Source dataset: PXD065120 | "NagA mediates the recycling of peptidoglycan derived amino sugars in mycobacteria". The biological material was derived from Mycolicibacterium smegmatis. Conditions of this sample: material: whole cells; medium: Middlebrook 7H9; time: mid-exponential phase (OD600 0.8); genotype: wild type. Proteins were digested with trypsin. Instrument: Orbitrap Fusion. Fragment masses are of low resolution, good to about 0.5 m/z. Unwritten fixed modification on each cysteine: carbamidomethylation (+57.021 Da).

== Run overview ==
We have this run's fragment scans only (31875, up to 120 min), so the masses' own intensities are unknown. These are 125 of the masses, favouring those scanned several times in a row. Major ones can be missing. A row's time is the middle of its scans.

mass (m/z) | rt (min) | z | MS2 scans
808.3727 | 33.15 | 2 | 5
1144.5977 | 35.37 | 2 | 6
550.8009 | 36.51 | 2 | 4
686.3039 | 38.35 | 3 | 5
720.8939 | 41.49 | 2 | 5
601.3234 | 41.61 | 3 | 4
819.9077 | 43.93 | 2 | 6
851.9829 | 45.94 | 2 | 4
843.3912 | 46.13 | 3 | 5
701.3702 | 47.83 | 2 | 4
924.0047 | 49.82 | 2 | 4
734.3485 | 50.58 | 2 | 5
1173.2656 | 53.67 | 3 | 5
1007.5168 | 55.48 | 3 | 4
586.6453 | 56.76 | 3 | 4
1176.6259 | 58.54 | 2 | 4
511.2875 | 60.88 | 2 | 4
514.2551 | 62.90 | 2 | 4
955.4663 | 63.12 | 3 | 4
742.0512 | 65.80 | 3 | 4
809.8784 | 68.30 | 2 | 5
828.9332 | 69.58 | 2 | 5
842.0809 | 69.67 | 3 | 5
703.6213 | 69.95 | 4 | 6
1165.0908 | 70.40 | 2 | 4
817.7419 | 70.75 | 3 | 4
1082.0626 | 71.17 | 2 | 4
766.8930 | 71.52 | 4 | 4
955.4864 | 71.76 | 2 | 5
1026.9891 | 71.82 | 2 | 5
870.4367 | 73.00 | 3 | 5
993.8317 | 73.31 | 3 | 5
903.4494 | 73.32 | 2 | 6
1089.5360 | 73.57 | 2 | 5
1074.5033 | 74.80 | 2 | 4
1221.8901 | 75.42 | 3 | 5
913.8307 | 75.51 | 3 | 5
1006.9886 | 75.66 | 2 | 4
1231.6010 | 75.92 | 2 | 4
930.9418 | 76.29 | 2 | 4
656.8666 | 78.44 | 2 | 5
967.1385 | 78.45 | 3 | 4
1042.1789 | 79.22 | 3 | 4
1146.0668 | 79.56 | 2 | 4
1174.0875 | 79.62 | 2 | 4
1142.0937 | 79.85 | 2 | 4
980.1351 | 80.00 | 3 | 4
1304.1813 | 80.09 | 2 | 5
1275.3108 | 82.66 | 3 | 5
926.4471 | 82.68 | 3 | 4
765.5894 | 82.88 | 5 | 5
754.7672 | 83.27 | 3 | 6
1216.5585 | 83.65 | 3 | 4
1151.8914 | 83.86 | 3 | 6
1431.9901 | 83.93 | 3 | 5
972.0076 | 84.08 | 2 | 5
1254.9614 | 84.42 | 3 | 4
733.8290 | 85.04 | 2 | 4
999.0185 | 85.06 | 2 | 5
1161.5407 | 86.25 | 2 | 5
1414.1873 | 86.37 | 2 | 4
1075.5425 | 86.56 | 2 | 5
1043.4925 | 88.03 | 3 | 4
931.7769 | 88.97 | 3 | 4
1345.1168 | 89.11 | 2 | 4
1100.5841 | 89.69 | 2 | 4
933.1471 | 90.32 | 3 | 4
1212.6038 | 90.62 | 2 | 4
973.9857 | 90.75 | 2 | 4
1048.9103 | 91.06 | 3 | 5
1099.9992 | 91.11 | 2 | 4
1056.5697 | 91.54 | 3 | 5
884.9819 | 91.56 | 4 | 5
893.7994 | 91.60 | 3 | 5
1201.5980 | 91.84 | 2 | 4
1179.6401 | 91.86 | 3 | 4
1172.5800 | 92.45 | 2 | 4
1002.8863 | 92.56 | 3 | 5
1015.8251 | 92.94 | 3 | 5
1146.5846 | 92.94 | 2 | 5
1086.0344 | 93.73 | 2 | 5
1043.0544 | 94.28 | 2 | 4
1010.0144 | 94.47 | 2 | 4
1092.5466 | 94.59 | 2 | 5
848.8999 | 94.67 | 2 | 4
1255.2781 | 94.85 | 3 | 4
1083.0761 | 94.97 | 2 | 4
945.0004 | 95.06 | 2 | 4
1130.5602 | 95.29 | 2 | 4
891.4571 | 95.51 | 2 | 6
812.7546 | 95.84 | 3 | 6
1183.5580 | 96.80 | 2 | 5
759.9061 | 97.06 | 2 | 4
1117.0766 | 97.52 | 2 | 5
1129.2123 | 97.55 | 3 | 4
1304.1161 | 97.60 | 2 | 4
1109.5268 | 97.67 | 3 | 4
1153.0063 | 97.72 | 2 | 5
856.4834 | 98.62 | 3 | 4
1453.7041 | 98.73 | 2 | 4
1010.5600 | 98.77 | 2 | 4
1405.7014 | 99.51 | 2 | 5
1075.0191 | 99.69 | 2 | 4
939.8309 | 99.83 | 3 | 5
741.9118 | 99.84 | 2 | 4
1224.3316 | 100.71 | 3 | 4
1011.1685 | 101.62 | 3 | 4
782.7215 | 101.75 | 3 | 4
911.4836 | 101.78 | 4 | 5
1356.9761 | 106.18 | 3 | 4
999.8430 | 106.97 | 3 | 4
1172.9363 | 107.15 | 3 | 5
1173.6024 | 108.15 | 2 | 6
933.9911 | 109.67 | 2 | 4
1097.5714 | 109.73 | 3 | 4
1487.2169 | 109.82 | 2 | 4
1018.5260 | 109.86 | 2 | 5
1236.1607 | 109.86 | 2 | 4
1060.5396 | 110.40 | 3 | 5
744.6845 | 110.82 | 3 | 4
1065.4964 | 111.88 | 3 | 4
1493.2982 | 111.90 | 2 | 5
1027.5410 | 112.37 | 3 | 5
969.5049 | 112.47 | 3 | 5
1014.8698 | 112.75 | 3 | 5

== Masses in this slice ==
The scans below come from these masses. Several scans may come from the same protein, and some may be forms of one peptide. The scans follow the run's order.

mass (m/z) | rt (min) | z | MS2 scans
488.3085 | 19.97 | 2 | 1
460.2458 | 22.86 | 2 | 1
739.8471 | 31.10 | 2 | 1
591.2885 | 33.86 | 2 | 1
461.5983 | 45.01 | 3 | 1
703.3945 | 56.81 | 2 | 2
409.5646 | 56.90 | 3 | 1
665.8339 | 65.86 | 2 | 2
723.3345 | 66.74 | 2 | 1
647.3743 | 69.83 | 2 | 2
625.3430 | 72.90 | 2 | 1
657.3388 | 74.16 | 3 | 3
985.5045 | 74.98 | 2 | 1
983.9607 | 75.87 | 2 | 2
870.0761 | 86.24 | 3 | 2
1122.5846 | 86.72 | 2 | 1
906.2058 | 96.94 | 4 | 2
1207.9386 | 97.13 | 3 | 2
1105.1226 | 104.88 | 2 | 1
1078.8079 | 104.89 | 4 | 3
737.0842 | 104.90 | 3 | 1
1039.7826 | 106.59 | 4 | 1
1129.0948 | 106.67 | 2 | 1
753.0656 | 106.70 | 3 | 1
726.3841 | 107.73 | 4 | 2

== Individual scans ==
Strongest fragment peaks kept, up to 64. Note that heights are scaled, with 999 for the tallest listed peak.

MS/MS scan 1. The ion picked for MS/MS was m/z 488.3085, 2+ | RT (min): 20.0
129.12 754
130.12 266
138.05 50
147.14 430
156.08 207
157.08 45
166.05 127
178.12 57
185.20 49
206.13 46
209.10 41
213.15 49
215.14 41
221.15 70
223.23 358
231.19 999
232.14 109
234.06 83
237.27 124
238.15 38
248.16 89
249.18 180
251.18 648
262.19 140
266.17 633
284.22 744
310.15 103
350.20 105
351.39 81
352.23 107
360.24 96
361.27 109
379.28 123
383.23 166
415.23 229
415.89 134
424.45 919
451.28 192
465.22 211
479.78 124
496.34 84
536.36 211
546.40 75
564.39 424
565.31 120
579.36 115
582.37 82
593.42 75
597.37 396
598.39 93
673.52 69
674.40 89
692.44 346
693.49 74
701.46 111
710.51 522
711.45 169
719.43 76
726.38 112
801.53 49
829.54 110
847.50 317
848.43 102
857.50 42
What each peak is: 147.14 (y1 +K); 284.22 (y2 +H); 383.23 (y3 +V); 496.34 (y4 +L); 597.37 (y5 +T); 710.51 (y6 +L); 847.50 (y7 +H); 424.45 (y7^2+); 266.17 (b2 +KH); 379.28 (b3 +L); 593.42 (b5 +TL); 692.44 (b6 +V); 829.54 (b7 +H); 129.12 (y1-18); 579.36 (y5-18); 248.16 (b2-18); 249.18 (b2-17); 361.27 (b3-18); 674.40 (b6-18); 801.53 (a7); 415.23 (b7^2+ or y7-18^2+); 598.39 (y5 isotope); 711.45 (y6 isotope); 848.43 (y7 isotope)
Top candidate: KHLTLVHK
Certainty: confident, 99%
Not ruled out: none in contention
Protein: 3-isopropylmalate dehydrogenase (leuB, I7G821)

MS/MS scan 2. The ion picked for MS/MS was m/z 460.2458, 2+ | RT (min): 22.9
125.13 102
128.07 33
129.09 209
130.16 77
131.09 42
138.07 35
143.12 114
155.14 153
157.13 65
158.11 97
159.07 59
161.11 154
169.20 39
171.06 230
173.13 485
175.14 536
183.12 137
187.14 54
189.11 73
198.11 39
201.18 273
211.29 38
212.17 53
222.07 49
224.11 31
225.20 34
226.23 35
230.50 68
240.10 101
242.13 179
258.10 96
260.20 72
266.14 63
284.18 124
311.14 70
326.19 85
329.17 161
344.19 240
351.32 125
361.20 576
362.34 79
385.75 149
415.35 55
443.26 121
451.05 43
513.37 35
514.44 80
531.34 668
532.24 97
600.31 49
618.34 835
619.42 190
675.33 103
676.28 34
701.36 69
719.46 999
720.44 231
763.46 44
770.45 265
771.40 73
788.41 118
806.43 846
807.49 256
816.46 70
What each peak is: 175.14 (y1 +R); 361.20 (y3 +GE); 531.34 (y5 +AV); 266.14 (y5^2+); 618.34 (y6 +S); 719.46 (y7 +T); 806.43 (y8 +S); 201.18 (b2 +LS); 157.13 (y1-18); 158.11 (y1-17); 344.19 (y3-17); 443.26 (y4-17); 513.37 (y5-18); 600.31 (y6-18); 701.36 (y7-18); 788.41 (y8-18); 183.12 (b2-18); 284.18 (b3-18); 173.13 (a2); 362.34 (y3 isotope); 532.24 (y5 isotope); 619.42 (y6 isotope); 720.44 (y7 isotope); 807.49 (y8 isotope)
Top candidate: LSTSAVGER
Certainty: confident, 99%
Not ruled out: none in contention
Protein: 3-isopropylmalate dehydrogenase (leuB, I7G821)

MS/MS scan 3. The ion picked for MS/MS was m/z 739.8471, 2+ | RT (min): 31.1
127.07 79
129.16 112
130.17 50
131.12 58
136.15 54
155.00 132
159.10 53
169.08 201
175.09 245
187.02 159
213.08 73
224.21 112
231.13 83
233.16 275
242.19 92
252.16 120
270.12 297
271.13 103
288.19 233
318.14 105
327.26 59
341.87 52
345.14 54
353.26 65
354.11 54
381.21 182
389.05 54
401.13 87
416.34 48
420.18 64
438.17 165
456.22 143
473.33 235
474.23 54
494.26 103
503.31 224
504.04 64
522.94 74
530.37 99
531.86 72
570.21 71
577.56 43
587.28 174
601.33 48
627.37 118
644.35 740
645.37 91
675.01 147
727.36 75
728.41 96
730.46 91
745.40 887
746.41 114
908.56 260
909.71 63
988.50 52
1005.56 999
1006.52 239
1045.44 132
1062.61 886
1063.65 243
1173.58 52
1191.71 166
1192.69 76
What each peak is: 175.09 (y1 +R); 416.34 (y4 +GAL); 473.33 (y5 +G); 587.28 (y6 +N); 644.35 (y7 +G); 745.40 (y8 +T); 908.56 (y9 +Y); 1005.56 (y10 +P); 503.31 (y10^2+); 1062.61 (y11 +G); 531.86 (y11^2+); 1191.71 (y12 +E); 187.02 (b2 +EG); 570.21 (y6-17); 627.37 (y7-17); 727.36 (y8-18); 728.41 (y8-17); 522.94 (y11-18^2+); 169.08 (b2-18); 270.12 (b3-18); 1045.44 (b11-18); 159.10 (a2); 288.19 (b3 or y2); 456.22 (b5-18 or y5-17); 136.15 (immonium Y); 645.37 (y7 isotope); 746.41 (y8 isotope); 909.71 (y9 isotope); 1063.65 (y11 isotope); 1192.69 (y12 isotope)
Top candidate: EGTEGPYTGNGGALR
Certainty: confident, 99%
Not ruled out: none in contention
Protein: 3-isopropylmalate dehydrogenase (leuB, I7G821)

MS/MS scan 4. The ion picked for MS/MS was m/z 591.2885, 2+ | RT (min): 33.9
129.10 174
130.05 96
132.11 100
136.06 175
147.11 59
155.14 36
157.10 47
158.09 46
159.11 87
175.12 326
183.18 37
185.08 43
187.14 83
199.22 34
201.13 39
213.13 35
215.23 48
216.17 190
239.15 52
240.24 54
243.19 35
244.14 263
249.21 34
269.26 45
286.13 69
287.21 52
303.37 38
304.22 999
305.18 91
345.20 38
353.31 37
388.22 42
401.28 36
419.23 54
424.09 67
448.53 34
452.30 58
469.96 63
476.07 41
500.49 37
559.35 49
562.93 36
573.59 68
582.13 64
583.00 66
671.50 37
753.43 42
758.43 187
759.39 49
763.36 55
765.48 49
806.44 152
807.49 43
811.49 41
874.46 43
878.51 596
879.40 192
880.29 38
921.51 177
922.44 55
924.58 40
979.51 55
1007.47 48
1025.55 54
What each peak is: 175.12 (y1 +R); 304.22 (y2 +E); 419.23 (y3 +D); 244.14 (b2 +GW); 763.36 (b6); 878.51 (b7 +D); 1007.47 (b8 +E); 157.10 (y1-18); 286.13 (y2-18); 401.28 (y3-18); 758.43 (y6-17); 921.51 (y7-17); 216.17 (a2); 979.51 (a8); 136.06 (immonium Y); 159.11 (immonium W); 759.39 (y6-17 isotope); 879.40 (b7 isotope); 922.44 (y7-17 isotope)
Top candidate: GWYSIRDER
Certainty: confident, 99%
Not ruled out: none in contention
Protein: Methionine--tRNA ligase (metG, I7FSA8)

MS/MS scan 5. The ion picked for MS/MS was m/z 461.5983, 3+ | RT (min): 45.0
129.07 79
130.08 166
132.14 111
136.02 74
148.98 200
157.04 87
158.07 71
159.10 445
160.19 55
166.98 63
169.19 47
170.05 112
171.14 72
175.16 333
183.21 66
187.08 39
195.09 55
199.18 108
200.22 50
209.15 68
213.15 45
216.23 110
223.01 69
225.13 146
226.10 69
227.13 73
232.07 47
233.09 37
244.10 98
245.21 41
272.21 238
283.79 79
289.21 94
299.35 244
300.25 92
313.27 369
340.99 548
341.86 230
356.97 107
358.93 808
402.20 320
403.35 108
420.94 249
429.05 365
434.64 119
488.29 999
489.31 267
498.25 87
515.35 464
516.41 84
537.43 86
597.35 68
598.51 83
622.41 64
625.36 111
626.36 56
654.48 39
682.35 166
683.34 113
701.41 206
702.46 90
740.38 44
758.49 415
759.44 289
What each peak is: 175.16 (y1 +R); 289.21 (y2 +N); 402.20 (y3 +L); 515.35 (y4 +L); 701.41 (y5 +W); 758.49 (y6 +G); 299.35 (y7^3+ +H); 488.29 (b4); 625.36 (b5 +H); 313.27 (b5^2+); 682.35 (b6 +G); 434.64 (b7^2+ +W); 129.07 (a1); 159.10 (immonium W); 403.35 (y3 isotope); 489.31 (b4 isotope); 516.41 (y4 isotope); 626.36 (b5 isotope); 702.46 (y5 isotope)
Top candidate: RIFAHGWLLNR
Certainty: confident, 99%
Not ruled out: none in contention
Protein: Methionine--tRNA ligase (metG, I7FSA8)

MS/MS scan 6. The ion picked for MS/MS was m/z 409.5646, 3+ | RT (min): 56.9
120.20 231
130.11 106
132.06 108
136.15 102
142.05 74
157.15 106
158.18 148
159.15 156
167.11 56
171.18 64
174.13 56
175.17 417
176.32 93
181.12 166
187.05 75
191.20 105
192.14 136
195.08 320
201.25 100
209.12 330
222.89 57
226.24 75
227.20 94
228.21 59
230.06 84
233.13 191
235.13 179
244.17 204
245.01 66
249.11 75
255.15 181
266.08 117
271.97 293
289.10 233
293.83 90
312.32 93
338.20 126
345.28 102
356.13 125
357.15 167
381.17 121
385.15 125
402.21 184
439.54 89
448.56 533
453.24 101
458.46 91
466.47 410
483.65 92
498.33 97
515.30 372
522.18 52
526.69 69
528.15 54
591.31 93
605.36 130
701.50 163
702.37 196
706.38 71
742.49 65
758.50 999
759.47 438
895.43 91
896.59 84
Relative to scan 5, the neutral mass is about 156.10 Da lighter. Shared peaks include scan 5's y1, y2, y3, y4, y5 and y6. Moved by the same mass, divided by the ion's charge: scan 5's b5^2+ to 235.13 (b4^2+ here).
What each peak is: 175.17 (y1 +R); 289.10 (y2 +N); 402.21 (y3 +L); 515.30 (y4 +L); 701.50 (y5 +W); 758.50 (y6 +G); 895.43 (y7 +H); 448.56 (y7^2+); 483.65 (y8^2+ +A); 235.13 (b4^2+); 357.15 (b6^2+ +GW); 526.69 (b9^2+ +LLN); 157.15 (y1-18); 385.15 (y3-17); 233.13 (a2); 120.20 (immonium F); 159.15 (immonium W); 759.47 (y6 isotope)
Top candidate: IFAHGWLLNR
Certainty: confident, 99%
Not ruled out: none in contention
Protein: Methionine--tRNA ligase (metG, I7FSA8)

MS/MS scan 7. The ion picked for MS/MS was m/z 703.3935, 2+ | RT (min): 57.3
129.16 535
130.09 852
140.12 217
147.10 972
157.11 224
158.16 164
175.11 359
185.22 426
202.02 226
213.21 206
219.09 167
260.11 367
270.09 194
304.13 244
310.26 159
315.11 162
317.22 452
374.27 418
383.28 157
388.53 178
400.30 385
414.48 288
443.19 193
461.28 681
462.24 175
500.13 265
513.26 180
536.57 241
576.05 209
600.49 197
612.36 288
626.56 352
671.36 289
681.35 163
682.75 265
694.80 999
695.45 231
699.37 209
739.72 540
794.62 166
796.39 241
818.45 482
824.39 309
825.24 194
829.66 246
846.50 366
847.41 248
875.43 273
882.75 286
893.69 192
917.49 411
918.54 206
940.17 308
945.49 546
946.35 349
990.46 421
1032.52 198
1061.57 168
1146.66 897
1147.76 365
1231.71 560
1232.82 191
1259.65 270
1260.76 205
What each peak is: 147.10 (y1 +K); 260.11 (y2 +L); 317.22 (y3 +G); 374.27 (y4 +G); 461.28 (y5 +S); 400.30 (b3 +RNE); 513.26 (b4 +I); 612.36 (b5 +V); 699.37 (b6 +S); 846.50 (b7 +F); 945.49 (b8 +V); 1032.52 (b9 +S); 1146.66 (b11 +GG); 1259.65 (b12 +L); 130.09 (y1-17); 443.19 (y5-18); 383.28 (b3-17); 681.35 (b6-18); 129.16 (a1); 671.36 (a6); 1061.57 (a10); 462.24 (y5 isotope); 847.41 (b7 isotope); 946.35 (b8 isotope); 1147.76 (b11 isotope); 1260.76 (b12 isotope)
Top candidate: RNEIVSFVSGGLK
Certainty: confident, 99%
Not ruled out: none in contention
Protein: Methionine--tRNA ligase (metG, I7FSA8)

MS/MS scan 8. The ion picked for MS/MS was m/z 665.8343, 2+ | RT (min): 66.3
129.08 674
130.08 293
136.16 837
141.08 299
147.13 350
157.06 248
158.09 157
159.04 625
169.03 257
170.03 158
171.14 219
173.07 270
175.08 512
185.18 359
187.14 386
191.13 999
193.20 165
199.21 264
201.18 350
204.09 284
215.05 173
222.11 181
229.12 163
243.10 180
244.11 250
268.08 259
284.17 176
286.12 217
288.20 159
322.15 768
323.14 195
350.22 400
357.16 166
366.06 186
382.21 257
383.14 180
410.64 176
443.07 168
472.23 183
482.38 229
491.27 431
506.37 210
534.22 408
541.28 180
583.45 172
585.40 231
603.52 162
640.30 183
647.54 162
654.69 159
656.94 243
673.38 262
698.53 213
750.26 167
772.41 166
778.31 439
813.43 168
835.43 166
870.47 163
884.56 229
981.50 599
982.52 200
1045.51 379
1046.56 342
What each peak is: 147.13 (y1 +K); 204.09 (y2 +G); 585.40 (y5 +HMI); 698.53 (y6 +L); 813.43 (y7 +D); 884.56 (y8 +A); 981.50 (y9 +P); 491.27 (y9^2+); 350.22 (b2 +YW); 129.08 (y1-18); 322.15 (a2); 656.94 (parent-18^2+); 159.04 (immonium W); 982.52 (y9 isotope)
Top candidate: YWPADLHMIGK
Certainty: confident, 99%
Not ruled out: none in contention
Protein: Methionine--tRNA ligase (metG, I7FSA8)

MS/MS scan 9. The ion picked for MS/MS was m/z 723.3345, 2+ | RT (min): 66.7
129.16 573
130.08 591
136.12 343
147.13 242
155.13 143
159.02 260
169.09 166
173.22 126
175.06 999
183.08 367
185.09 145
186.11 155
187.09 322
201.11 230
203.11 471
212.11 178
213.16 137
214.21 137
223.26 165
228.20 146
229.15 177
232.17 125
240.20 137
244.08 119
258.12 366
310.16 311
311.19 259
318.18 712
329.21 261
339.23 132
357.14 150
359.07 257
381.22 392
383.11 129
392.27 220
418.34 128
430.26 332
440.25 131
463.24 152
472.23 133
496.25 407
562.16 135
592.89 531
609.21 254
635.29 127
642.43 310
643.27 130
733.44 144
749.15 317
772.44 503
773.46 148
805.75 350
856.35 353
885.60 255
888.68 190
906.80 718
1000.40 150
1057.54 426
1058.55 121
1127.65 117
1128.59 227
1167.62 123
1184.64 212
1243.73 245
What each peak is: 147.13 (y1 +K); 310.16 (y2 +Y); 381.22 (y3 +A); 496.25 (y4 +D); 609.21 (y5 +L); 772.44 (y6 +Y); 885.60 (y7 +I); 1000.40 (y8 +D); 1057.54 (y9 +G); 1128.59 (y10 +A); 1243.73 (y11 +D); 203.11 (b2 +MA); 318.18 (b3 +D); 129.16 (y1-18); 130.08 (y1-17); 185.09 (b2-18); 175.06 (a2); 136.12 (immonium Y); 773.46 (y6 isotope); 1058.55 (y9 isotope)
Top candidate: MADAGDIYLDAYK
Certainty: confident, 99%
Not ruled out: none in contention
Protein: Methionine--tRNA ligase (metG, I7FSA8)

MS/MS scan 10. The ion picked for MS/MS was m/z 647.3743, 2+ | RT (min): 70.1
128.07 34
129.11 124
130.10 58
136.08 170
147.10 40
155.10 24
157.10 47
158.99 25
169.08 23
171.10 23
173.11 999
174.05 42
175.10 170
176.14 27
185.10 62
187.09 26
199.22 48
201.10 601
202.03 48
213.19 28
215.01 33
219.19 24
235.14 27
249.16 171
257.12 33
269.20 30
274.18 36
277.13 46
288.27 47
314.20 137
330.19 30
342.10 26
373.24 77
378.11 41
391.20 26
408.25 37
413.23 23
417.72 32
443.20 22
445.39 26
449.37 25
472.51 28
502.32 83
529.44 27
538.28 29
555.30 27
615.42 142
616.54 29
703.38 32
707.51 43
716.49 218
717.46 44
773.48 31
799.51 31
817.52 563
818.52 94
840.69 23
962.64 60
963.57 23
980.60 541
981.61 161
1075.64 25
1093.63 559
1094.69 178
What each peak is: 175.10 (y1 +R); 274.18 (y2 +V); 373.24 (y3 +V); 502.32 (y4 +E); 615.42 (y5 +L); 716.49 (y6 +T); 817.52 (y7 +T); 980.60 (y8 +Y); 1093.63 (y9 +L); 201.10 (b2 +TV); 314.20 (b3 +L); 157.10 (y1-18); 257.12 (y2-17); 799.51 (y7-18); 962.64 (y8-18); 1075.64 (y9-18); 173.11 (a2); 449.37 (a4); 136.08 (immonium Y); 616.54 (y5 isotope); 717.46 (y6 isotope); 818.52 (y7 isotope); 981.61 (y8 isotope); 1094.69 (y9 isotope)
Top candidate: TVLYTTLEVVR
Certainty: confident, 99%
Not ruled out: none in contention
Protein: Methionine--tRNA ligase (metG, I7FSA8)

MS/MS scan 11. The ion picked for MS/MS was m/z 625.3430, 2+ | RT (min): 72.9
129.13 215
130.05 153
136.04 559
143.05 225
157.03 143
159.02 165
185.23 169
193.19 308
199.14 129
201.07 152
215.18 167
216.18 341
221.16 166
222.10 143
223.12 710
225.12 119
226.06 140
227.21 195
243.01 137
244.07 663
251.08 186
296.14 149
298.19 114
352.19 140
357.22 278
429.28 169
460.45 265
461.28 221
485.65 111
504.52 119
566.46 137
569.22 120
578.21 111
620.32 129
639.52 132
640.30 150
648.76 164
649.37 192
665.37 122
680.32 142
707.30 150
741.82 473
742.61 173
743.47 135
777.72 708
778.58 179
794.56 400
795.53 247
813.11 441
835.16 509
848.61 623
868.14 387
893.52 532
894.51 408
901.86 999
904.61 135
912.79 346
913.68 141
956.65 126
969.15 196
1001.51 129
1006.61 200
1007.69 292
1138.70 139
Relative to scan 7, this peptide measures about 156.10 Da lighter. The peaks in common include scan 7's y5. Shifted by that mass: scan 7's b3 to 244.07 (b2 here), b4 to 357.22 (b3 here).
What each peak is: 461.28 (y5); 707.30 (y7 +FV); 794.56 (y8 +S); 893.52 (y9 +V); 1006.61 (y10 +I); 244.07 (b2 +NE); 357.22 (b3 +I); 129.13 (y1-18); 226.06 (b2-18); 216.18 (a2); 795.53 (y8 isotope)
Top candidate: NEIVSFVSGGLK
Certainty: fairly confident, 90%
Not ruled out: none in contention
Protein: Methionine--tRNA ligase (metG, I7FSA8)

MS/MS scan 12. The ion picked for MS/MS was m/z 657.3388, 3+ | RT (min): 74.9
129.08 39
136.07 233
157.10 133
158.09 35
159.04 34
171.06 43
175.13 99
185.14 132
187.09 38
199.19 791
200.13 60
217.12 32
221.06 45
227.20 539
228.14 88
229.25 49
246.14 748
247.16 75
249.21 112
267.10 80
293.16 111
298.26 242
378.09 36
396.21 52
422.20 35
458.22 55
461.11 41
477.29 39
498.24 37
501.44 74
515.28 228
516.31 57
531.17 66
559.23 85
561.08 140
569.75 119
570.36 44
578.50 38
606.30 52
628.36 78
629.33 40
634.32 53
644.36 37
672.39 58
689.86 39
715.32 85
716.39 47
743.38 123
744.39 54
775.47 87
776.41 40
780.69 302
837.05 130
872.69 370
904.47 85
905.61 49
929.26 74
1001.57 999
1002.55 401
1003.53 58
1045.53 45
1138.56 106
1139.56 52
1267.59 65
What each peak is: 175.13 (y1 +R); 246.14 (y2 +A); 458.22 (y4 +PD); 515.28 (y5 +G); 628.36 (y6 +I); 775.47 (y7 +F); 904.47 (y8 +E); 1001.57 (y9 +P); 501.44 (y9^2+); 1138.56 (y10 +H); 569.75 (y10^2+); 1267.59 (y11 +E); 634.32 (y11^2+); 780.69 (y13^2+ +YE); 837.05 (y14^2+ +L); 872.69 (y15^2+ +A); 929.26 (y16^2+ +L); 227.20 (b2 +LL); 298.26 (b3 +A); 157.10 (y1-18); 498.24 (y5-17); 689.86 (y12-18^2+); 199.19 (a2); 136.07 (immonium Y); 516.31 (y5 isotope); 629.33 (y6 isotope); 776.41 (y7 isotope); 905.61 (y8 isotope); 1002.55 (y9 isotope); 1139.56 (y10 isotope)
Top candidate: LLALYEEHPEFIGPDAR
Certainty: confident, 99%
Not ruled out: none in contention
Protein: Methionine--tRNA ligase (metG, I7FSA8)

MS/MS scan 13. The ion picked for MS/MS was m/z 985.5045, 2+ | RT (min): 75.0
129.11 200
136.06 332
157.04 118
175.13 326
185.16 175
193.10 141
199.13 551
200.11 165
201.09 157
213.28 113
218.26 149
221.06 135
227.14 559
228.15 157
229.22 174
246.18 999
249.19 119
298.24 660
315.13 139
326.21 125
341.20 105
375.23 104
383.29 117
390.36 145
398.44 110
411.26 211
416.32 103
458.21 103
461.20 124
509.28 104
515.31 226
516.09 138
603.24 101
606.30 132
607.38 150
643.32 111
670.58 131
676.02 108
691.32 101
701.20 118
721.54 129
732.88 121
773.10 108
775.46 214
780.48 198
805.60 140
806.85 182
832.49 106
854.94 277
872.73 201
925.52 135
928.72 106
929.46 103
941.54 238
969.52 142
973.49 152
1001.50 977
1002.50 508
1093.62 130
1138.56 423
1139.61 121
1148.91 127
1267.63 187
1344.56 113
The same neutral mass as scan 12, at another charge and at about the same time. Recurring here: scan 12's y4, y5, y7, y9, y10, y11, y13^2+ and y15^2+.
What each peak is: 175.13 (y1 +R); 246.18 (y2 +A); 458.21 (y4 +PD); 515.31 (y5 +G); 775.46 (y7 +FI); 1001.50 (y9 +PE); 1138.56 (y10 +H); 1267.63 (y11 +E); 780.48 (y13^2+ +YE); 872.73 (y15^2+ +AL); 227.14 (b2 +LL); 298.24 (b3 +A); 411.26 (b4 +L); 832.49 (b7 +YEE); 969.52 (b8 +H); 805.60 (b14^2+); 157.04 (y1-18); 199.13 (a2); 383.29 (a4); 941.54 (a8); 136.06 (immonium Y); 1002.50 (y9 isotope); 1139.61 (y10 isotope)
Top candidate: LLALYEEHPEFIGPDAR
Certainty: confident, 99%
Not ruled out: none in contention
Protein: Methionine--tRNA ligase (metG, I7FSA8)

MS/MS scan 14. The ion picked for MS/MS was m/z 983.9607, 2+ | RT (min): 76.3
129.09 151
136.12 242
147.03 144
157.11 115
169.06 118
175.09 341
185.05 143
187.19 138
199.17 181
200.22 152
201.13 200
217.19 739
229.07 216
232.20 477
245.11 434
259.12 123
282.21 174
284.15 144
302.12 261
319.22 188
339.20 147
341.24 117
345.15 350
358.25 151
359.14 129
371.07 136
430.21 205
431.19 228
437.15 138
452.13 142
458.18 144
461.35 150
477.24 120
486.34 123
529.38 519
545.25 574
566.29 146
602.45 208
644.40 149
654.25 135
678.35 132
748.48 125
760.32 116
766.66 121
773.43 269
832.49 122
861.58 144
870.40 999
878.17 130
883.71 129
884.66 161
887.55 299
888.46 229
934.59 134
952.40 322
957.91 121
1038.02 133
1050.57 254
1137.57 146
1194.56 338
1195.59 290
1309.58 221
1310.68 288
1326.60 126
What each peak is: 175.09 (y1 +R); 232.20 (y2 +G); 345.15 (y3 +I); 529.38 (y5 +AI); 644.40 (y6 +D); 887.55 (y8 +NE); 1050.57 (y9 +Y); 1137.57 (y10 +S); 1194.56 (y11 +G); 1309.58 (y12 +D); 870.40 (y16^2+); 229.07 (b2 +EV); 157.11 (y1-18); 201.13 (a2); 773.43 (y7 or b7); 136.12 (immonium Y); 1195.59 (y11 isotope)
Top candidate: EVPFGQDGSYNEDAIIGR
Certainty: confident, 99%
Not ruled out: none in contention
Protein: Methionine--tRNA ligase (metG, I7FSA8)

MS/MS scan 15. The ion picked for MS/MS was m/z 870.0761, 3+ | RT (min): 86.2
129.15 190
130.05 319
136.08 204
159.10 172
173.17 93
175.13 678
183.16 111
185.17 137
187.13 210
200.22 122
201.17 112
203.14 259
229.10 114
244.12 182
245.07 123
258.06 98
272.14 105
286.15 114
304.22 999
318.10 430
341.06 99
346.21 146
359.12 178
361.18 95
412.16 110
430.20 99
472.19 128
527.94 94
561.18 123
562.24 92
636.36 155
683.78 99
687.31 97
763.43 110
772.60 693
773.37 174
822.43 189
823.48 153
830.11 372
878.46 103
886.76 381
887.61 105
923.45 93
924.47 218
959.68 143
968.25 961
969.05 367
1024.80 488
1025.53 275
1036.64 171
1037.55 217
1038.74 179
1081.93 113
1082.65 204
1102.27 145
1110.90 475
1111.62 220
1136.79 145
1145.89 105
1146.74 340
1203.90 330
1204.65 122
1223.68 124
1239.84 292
What each peak is: 175.13 (y1 +R); 304.22 (y2 +E); 772.60 (y12^2+); 830.11 (y13^2+ +D); 886.76 (y14^2+ +L); 968.25 (y15^2+ +Y); 1024.80 (y16^2+ +I); 1081.93 (y17^2+ +D); 1110.90 (y18^2+ +G); 1203.90 (y20^2+ +DA); 203.14 (b2 +MA); 318.10 (b3 +D); 561.18 (b6 +AGD); 286.15 (y2-18); 185.17 (b2-18); 361.18 (a4); 136.08 (immonium Y); 159.10 (immonium W)
Top candidate: MADAGDIYLDAYKGWYSIRDER
Certainty: confident, 99%
Not ruled out: none in contention
Protein: Methionine--tRNA ligase (metG, I7FSA8)

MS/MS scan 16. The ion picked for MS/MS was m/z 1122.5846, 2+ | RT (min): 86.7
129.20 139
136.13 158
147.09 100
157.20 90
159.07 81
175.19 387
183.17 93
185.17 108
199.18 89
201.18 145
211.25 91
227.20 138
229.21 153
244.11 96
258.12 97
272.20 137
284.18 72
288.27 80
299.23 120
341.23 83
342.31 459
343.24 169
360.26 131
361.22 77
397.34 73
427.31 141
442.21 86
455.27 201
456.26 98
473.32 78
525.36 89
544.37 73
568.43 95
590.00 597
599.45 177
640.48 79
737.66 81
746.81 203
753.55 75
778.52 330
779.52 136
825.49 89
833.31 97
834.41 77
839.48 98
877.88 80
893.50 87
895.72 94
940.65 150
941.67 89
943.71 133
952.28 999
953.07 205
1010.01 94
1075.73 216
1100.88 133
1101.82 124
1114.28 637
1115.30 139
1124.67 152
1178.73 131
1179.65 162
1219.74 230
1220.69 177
What each peak is: 175.19 (y1 +R); 360.26 (y3 +AN); 473.32 (y4 +I); 544.37 (y5 +A); 778.52 (y7 +FS); 893.50 (y8 +D); 1178.73 (y10 +ER); 590.00 (y10^2+); 895.72 (y16^2+); 952.28 (y17^2+ +L); 227.20 (b2 +LL); 342.31 (b3 +D); 455.27 (b4 +L); 568.43 (b5 +L); 753.55 (b7 +GQ); 157.20 (y1-18); 272.20 (y2-17); 199.18 (a2); 427.31 (a4); 779.52 (y7 isotope)
Top candidate: LLDLLGQPTDERDFSAIANR
Certainty: confident, 99%
Not ruled out: none in contention
Protein: Methionine--tRNA ligase (metG, I7FSA8)

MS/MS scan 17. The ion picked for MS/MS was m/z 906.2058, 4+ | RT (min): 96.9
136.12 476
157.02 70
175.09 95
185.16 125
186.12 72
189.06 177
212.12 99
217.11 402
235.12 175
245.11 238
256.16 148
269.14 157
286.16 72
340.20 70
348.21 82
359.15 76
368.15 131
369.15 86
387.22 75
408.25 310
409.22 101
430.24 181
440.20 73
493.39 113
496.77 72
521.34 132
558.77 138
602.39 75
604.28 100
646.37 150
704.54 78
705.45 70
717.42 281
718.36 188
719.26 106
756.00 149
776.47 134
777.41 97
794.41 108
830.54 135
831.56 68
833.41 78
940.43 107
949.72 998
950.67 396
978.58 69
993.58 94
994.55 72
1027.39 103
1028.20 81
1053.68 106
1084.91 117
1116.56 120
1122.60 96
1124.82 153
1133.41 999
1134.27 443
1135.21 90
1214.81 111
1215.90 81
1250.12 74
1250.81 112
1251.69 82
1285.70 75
What each peak is: 175.09 (y1 +R); 430.24 (y4 +AIA); 646.37 (y6 +TD); 717.42 (y7 +A); 830.54 (y8 +I); 993.58 (y9 +Y); 1122.60 (y10 +E); 1285.70 (y11 +Y); 949.72 (y17^2+); 1084.91 (y20^2+ +NGV); 1214.81 (y22^2+ +YP); 1250.12 (y23^2+ +A); 217.11 (b2 +SE); 1250.81 (b23^2+); 189.06 (a2); 286.16 (a3); 756.00 (y21^3+ or b21^3+); 1124.82 (b21-18^2+ or y21-17^2+); 1133.41 (y21^2+ or b21^2+); 136.12 (immonium Y); 831.56 (y8 isotope); 994.55 (y9 isotope)
Top candidate: SEPFYITTAIAYPNGVPHIGHAYEYIATDAIAR
Certainty: confident, 99%
Not ruled out: none in contention
Protein: Methionine--tRNA ligase (metG, I7FSA8)

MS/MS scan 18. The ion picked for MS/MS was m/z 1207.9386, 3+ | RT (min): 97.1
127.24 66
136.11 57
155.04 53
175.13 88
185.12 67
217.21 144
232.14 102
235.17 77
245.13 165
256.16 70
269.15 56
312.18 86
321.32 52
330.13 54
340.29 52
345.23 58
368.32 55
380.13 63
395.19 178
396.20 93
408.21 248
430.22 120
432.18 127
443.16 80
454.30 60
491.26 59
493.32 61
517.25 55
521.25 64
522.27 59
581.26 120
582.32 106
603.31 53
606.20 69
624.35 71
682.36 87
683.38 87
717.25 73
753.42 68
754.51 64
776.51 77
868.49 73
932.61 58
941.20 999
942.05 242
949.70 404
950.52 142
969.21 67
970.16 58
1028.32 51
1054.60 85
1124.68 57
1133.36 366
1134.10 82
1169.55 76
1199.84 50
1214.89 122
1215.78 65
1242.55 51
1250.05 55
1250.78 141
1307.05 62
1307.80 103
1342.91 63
The same neutral mass as scan 17, at another charge and at about the same time. The peaks in common include that scan's b2, b23^2+, y1, y4, y17^2+, y22^2+ and y23^2+.
What each peak is: 175.13 (y1 +R); 430.22 (y4 +AIA); 949.70 (y17^2+); 1133.36 (y21^2+); 1214.89 (y22^2+ +Y); 1250.05 (y23^2+ +A); 1054.60 (y29^3+); 217.21 (b2 +SE); 624.35 (b5 +PFY); 1250.78 (b23^2+); 443.16 (b4-18); 606.20 (b5-18); 136.11 (immonium Y)
Top candidate: SEPFYITTAIAYPNGVPHIGHAYEYIATDAIAR
Certainty: fairly confident, 90%
Not ruled out: none in contention
Protein: Methionine--tRNA ligase (metG, I7FSA8)

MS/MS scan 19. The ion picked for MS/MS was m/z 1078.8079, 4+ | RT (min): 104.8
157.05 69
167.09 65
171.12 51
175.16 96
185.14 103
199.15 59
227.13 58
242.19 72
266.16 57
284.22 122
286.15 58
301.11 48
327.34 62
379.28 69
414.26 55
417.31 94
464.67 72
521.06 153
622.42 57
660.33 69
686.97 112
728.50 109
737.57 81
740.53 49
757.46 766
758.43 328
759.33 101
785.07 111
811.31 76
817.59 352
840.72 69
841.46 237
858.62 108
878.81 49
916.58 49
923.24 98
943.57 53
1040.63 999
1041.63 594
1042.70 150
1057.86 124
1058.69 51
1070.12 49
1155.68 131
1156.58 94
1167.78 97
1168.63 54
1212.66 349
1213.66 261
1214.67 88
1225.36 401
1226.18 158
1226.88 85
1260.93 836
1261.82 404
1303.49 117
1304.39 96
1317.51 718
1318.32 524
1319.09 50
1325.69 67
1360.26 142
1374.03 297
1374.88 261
What each peak is: 175.16 (y1 +R); 417.31 (y3 +LE); 660.33 (y6 +SGV); 757.46 (y7 +P); 379.28 (y7^2+); 943.57 (y9 +SV); 1040.63 (y10 +P); 521.06 (y10^2+); 1155.68 (y11 +D); 1212.66 (y12 +G); 1325.69 (y13 +I); 622.42 (b11^2+); 686.97 (b12^2+ +E); 737.57 (b13^2+ +T); 858.62 (b15^2+ +IE); 923.24 (b16^2+ +E); 1057.86 (b18^2+ +LR); 1167.78 (b20^2+ +GY); 1225.36 (b21^2+ +D); 1260.93 (b22^2+ +A); 1317.51 (b23^2+ +I); 1374.03 (b24^2+ +L); 286.15 (y2-18); 740.53 (y7-17); 758.43 (y7 isotope); 1156.58 (y11 isotope); 1213.66 (y12 isotope)
Top candidate: RYHATGELLSDETIEELRGYDAILLGAIGDPSVPSGVLER
Certainty: confident, 99%
Not ruled out: none in contention
Protein: 3-isopropylmalate dehydrogenase (leuB, I7G821)

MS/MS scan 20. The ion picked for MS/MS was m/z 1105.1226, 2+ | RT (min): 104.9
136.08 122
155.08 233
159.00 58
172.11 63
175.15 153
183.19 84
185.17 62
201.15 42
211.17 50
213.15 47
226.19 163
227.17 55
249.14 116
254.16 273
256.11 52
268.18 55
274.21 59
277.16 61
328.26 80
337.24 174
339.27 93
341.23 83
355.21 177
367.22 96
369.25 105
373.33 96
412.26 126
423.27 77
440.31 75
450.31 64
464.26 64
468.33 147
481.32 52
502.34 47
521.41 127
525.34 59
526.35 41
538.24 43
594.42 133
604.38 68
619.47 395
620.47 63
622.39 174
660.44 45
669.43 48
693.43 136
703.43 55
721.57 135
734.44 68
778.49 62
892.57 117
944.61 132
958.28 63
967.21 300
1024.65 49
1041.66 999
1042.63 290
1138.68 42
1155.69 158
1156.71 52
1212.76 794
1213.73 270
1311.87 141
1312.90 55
What each peak is: 175.15 (y1 +R); 274.21 (y2 +V); 373.33 (y3 +V); 619.47 (y5 +FV); 734.44 (y6 +D); 944.61 (y8 +PI); 1041.66 (y9 +P); 1155.69 (y10 +N); 1212.76 (y11 +G); 1311.87 (y12 +V); 967.21 (y19^2+); 277.16 (b2 +LY); 355.21 (y3-18); 1024.65 (y9-17); 1138.68 (y10-17); 249.14 (a2); 502.34 (a5); 660.44 (a7); 136.08 (immonium Y); 620.47 (y5 isotope); 1042.63 (y9 isotope); 1156.71 (y10 isotope); 1213.73 (y11 isotope); 1312.90 (y12 isotope)
Top candidate: LYPGVTGPLVGNPPIDFVVVR
Certainty: confident, 99%
Not ruled out: none in contention
Protein: 3-isopropylmalate dehydrogenase (leuB, I7G821)

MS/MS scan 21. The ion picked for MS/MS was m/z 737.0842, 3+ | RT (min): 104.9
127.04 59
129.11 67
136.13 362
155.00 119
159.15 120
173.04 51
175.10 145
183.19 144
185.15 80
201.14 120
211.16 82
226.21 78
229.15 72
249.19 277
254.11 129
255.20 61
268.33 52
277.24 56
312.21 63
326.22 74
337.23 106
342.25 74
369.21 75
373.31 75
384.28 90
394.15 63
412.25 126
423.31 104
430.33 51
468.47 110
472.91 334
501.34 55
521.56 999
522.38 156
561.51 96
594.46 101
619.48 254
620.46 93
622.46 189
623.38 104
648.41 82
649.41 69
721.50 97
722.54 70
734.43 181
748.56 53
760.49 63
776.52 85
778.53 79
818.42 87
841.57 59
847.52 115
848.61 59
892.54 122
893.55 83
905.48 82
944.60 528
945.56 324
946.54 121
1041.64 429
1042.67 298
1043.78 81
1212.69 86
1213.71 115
Same neutral mass as scan 20, at another charge and at about the same time. Shared peaks include that scan's b2, y1, y3, y5, y6, y8, y9 and y11.
What each peak is: 175.10 (y1 +R); 373.31 (y3 +VV); 619.48 (y5 +FV); 734.43 (y6 +D); 847.52 (y7 +I); 944.60 (y8 +P); 472.91 (y8^2+); 1041.64 (y9 +P); 521.56 (y9^2+); 1212.69 (y11 +GN); 277.24 (b2 +LY); 249.19 (a2); 136.13 (immonium Y); 620.46 (y5 isotope); 848.61 (y7 isotope); 945.56 (y8 isotope); 1042.67 (y9 isotope)
Top candidate: LYPGVTGPLVGNPPIDFVVVR
Certainty: fairly confident, 90%
Not ruled out: none in contention
Protein: 3-isopropylmalate dehydrogenase (leuB, I7G821)

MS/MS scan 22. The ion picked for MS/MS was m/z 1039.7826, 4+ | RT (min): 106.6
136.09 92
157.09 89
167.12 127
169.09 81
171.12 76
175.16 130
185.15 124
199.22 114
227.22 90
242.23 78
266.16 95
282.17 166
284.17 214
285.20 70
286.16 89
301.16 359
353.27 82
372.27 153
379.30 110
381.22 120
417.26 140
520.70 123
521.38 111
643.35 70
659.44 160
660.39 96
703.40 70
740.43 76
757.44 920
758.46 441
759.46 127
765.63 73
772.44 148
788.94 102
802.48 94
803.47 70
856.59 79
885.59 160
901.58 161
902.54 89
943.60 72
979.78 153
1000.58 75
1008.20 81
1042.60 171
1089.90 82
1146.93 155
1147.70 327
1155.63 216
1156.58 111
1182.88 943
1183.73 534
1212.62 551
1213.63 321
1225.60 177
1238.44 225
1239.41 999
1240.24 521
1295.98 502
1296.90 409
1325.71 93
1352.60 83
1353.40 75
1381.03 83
Against scan 19, the neutral mass is about 156.10 Da lighter. The peaks in common include scan 19's y3, y6, y7, y7^2+, y9, y11, y12 and y13. Moved by the same mass, divided by the ion's charge: that scan's b18^2+ to 979.78 (b17^2+ here), b20^2+ to 1089.90 (b19^2+ here), b21^2+ to 1146.93 (b20^2+ here), b22^2+ to 1182.88 (b21^2+ here), b23^2+ to 1239.41 (b22^2+ here).
What each peak is: 175.16 (y1 +R); 417.26 (y3 +LE); 660.39 (y6 +SGV); 757.44 (y7 +P); 379.30 (y7^2+); 856.59 (y8 +V); 943.60 (y9 +S); 1155.63 (y11 +DP); 1212.62 (y12 +G); 1325.71 (y13 +I); 301.16 (b2 +YH); 372.27 (b3 +A); 772.44 (b7); 885.59 (b8 +L); 901.58 (b16^2+); 979.78 (b17^2+ +R); 1008.20 (b18^2+ +G); 1089.90 (b19^2+ +Y); 1146.93 (b20^2+ +D); 1182.88 (b21^2+ +A); 788.94 (b21^3+); 1239.41 (b22^2+ +I); 1295.98 (b23^2+ +L); 1352.60 (b24^2+ +L); 1381.03 (b25^2+ +G); 157.09 (y1-18); 286.16 (y2-18); 643.35 (y6-17); 740.43 (y7-17); 659.44 (b12^2+ or b6); 136.09 (immonium Y); 758.46 (y7 isotope); 1156.58 (y11 isotope); 1213.63 (y12 isotope)
Top candidate: YHATGELLSDETIEELRGYDAILLGAIGDPSVPSGVLER
Certainty: confident, 99%
Not ruled out: none in contention
Protein: 3-isopropylmalate dehydrogenase (leuB, I7G821)

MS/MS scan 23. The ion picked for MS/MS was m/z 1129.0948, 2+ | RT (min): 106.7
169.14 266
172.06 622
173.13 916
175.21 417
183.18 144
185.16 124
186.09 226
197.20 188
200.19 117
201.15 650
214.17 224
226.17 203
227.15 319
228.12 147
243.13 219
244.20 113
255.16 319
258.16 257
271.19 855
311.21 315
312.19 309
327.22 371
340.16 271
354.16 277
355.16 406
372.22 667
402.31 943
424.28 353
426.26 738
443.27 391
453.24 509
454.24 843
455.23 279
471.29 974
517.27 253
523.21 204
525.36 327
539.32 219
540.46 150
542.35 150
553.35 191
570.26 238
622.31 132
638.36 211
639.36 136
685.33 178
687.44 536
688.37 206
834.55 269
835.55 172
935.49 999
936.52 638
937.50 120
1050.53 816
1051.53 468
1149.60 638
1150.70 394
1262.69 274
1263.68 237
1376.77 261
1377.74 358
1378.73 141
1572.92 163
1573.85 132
What each peak is: 175.21 (y1 +R); 402.31 (y3 +QV); 517.27 (y4 +D); 687.44 (y6 +GL); 834.55 (y7 +F); 935.49 (y8 +T); 1050.53 (y9 +D); 1149.60 (y10 +V); 1262.69 (y11 +L); 1376.77 (y12 +N); 1572.92 (y14 +PV); 201.15 (b2 +SI); 258.16 (b3 +G); 372.22 (b4 +N); 471.29 (b5 +V); 570.26 (b6 +V); 685.33 (b7 +D); 183.18 (b2-18); 354.16 (b4-18); 355.16 (b4-17); 453.24 (b5-18); 454.24 (b5-17); 553.35 (b6-17); 173.13 (a2); 443.27 (a5); 542.35 (a6); 455.23 (b5-17 isotope); 688.37 (y6 isotope); 835.55 (y7 isotope); 936.52 (y8 isotope); 1051.53 (y9 isotope); 1150.70 (y10 isotope); 1263.68 (y11 isotope); 1573.85 (y14 isotope)
Top candidate: SIGNVVDPVNLVDTFGLDQVR
Certainty: confident, 99%
Not ruled out: none in contention
Protein: Methionine--tRNA ligase (metG, I7FSA8)

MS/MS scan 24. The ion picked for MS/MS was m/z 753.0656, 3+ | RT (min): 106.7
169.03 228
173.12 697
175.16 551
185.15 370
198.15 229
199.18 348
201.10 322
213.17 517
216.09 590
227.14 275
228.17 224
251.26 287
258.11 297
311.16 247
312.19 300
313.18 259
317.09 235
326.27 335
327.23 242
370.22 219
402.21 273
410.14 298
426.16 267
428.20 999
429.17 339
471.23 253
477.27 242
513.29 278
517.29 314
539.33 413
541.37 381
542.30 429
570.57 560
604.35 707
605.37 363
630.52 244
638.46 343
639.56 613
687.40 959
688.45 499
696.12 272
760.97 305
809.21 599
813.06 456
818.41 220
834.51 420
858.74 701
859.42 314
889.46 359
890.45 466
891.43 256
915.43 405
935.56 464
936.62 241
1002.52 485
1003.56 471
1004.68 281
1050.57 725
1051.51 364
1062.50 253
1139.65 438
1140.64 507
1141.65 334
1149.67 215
The same neutral mass as scan 23, at another charge and at about the same time. The peaks in common include that scan's y1, y3, y4, y6, y7, y8, y9 and y10.
What each peak is: 175.16 (y1 +R); 402.21 (y3 +QV); 517.29 (y4 +D); 630.52 (y5 +L); 687.40 (y6 +G); 834.51 (y7 +F); 935.56 (y8 +T); 1050.57 (y9 +D); 1149.67 (y10 +V); 201.10 (b2 +SI); 258.11 (b3 +G); 471.23 (b5 +NV); 604.35 (b12^2+); 173.12 (a2); 688.45 (y6 isotope); 936.62 (y8 isotope); 1051.51 (y9 isotope)
Top candidate: SIGNVVDPVNLVDTFGLDQVR
Certainty: confident, 99%
Not ruled out: none in contention
Protein: Methionine--tRNA ligase (metG, I7FSA8)

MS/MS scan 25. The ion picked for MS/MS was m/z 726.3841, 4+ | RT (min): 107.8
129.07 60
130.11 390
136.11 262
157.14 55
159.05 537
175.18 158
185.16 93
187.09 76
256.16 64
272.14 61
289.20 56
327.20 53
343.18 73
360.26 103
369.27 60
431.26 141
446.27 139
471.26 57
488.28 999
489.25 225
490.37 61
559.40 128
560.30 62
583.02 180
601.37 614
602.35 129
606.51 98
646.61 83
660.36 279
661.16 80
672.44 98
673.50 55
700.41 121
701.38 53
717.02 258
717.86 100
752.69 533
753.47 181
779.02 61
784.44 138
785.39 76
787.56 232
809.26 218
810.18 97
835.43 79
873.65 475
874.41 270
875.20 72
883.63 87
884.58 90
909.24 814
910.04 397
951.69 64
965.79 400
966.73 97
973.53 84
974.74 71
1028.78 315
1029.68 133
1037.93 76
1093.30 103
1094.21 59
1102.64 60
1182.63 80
What each peak is: 175.18 (y1 +R); 289.20 (y2 +N); 360.26 (y3 +A); 431.26 (y4 +A); 488.28 (y5 +G); 601.37 (y6 +L); 700.41 (y7 +V); 787.56 (y8 +S); 973.53 (y9 +W); 256.16 (b2 +VR); 784.44 (b6); 1182.63 (b10); 660.36 (b11^2+ +H); 717.02 (b12^2+ +L); 752.69 (b13^2+ +A); 809.26 (b14^2+ +L); 873.65 (b15^2+ +E); 909.24 (b16^2+ +A); 606.51 (b16^3+); 965.79 (b17^2+ +I); 157.14 (y1-18); 272.14 (y2-17); 343.18 (y3-17); 471.26 (y5-17); 1093.30 (b19-18^2+); 583.02 (b15^3+ or b10-18^2+); 159.05 (immonium W); 489.25 (y5 isotope); 602.35 (y6 isotope); 701.38 (y7 isotope); 785.39 (b6 isotope)
Top candidate: VREHFDVPAMHLALEAIWSVLGAANR
Certainty: confident, 99%
Not ruled out: none in contention
Protein: Methionine--tRNA ligase (metG, I7FSA8)

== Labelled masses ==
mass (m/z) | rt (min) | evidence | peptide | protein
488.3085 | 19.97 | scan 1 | KHLTLVHK | leuB
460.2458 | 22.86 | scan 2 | LSTSAVGER | leuB
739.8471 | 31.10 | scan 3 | EGTEGPYTGNGGALR | leuB
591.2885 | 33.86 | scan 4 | GWYSIRDER | metG
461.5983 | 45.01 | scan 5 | RIFAHGWLLNR | metG
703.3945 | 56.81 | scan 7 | RNEIVSFVSGGLK | metG
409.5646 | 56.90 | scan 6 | IFAHGWLLNR | metG
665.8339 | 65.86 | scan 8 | YWPADLHMIGK | metG
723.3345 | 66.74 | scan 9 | MADAGDIYLDAYK | metG
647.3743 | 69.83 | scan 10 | TVLYTTLEVVR | metG
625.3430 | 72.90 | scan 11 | NEIVSFVSGGLK | metG
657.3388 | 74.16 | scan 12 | LLALYEEHPEFIGPDAR | metG
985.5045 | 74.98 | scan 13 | LLALYEEHPEFIGPDAR | metG
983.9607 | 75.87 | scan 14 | EVPFGQDGSYNEDAIIGR | metG
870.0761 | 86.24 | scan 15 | MADAGDIYLDAYKGWYSIRDER | metG
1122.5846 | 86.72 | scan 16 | LLDLLGQPTDERDFSAIANR | metG
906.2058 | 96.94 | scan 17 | SEPFYITTAIAYPNGVPHIGHAYEYIATDAIAR | metG
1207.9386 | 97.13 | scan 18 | SEPFYITTAIAYPNGVPHIGHAYEYIATDAIAR | metG
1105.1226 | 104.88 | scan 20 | LYPGVTGPLVGNPPIDFVVVR | leuB
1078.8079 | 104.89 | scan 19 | RYHATGELLSDETIEELRGYDAILLGAIGDPSVPSGVLER | leuB
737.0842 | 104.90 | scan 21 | LYPGVTGPLVGNPPIDFVVVR | leuB
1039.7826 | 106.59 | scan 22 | YHATGELLSDETIEELRGYDAILLGAIGDPSVPSGVLER | leuB
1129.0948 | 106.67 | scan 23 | SIGNVVDPVNLVDTFGLDQVR | metG
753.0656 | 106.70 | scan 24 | SIGNVVDPVNLVDTFGLDQVR | metG
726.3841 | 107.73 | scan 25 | VREHFDVPAMHLALEAIWSVLGAANR | metG

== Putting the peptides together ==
- Scans 1, 2, 3, 19, 20, 21 and 22: 6 peptides of 3-isopropylmalate dehydrogenase (leuB, I7G821). These scans cover residues 45-84, 105-140, 175-182 and 327-335 of its 340 residues.
- Scans 4, 5, 6, 7, 8, 9, 10, 11, 12, 13, 14, 15, 16, 17, 18, 23, 24 and 25: 15 peptides of Methionine--tRNA ligase (metG, I7FSA8). These scans cover residues 2-34, 111-132, 175-204, 254-264, 288-298, 305-325, 331-348, 400-425, 449-459 and 476-495 of its 515 residues.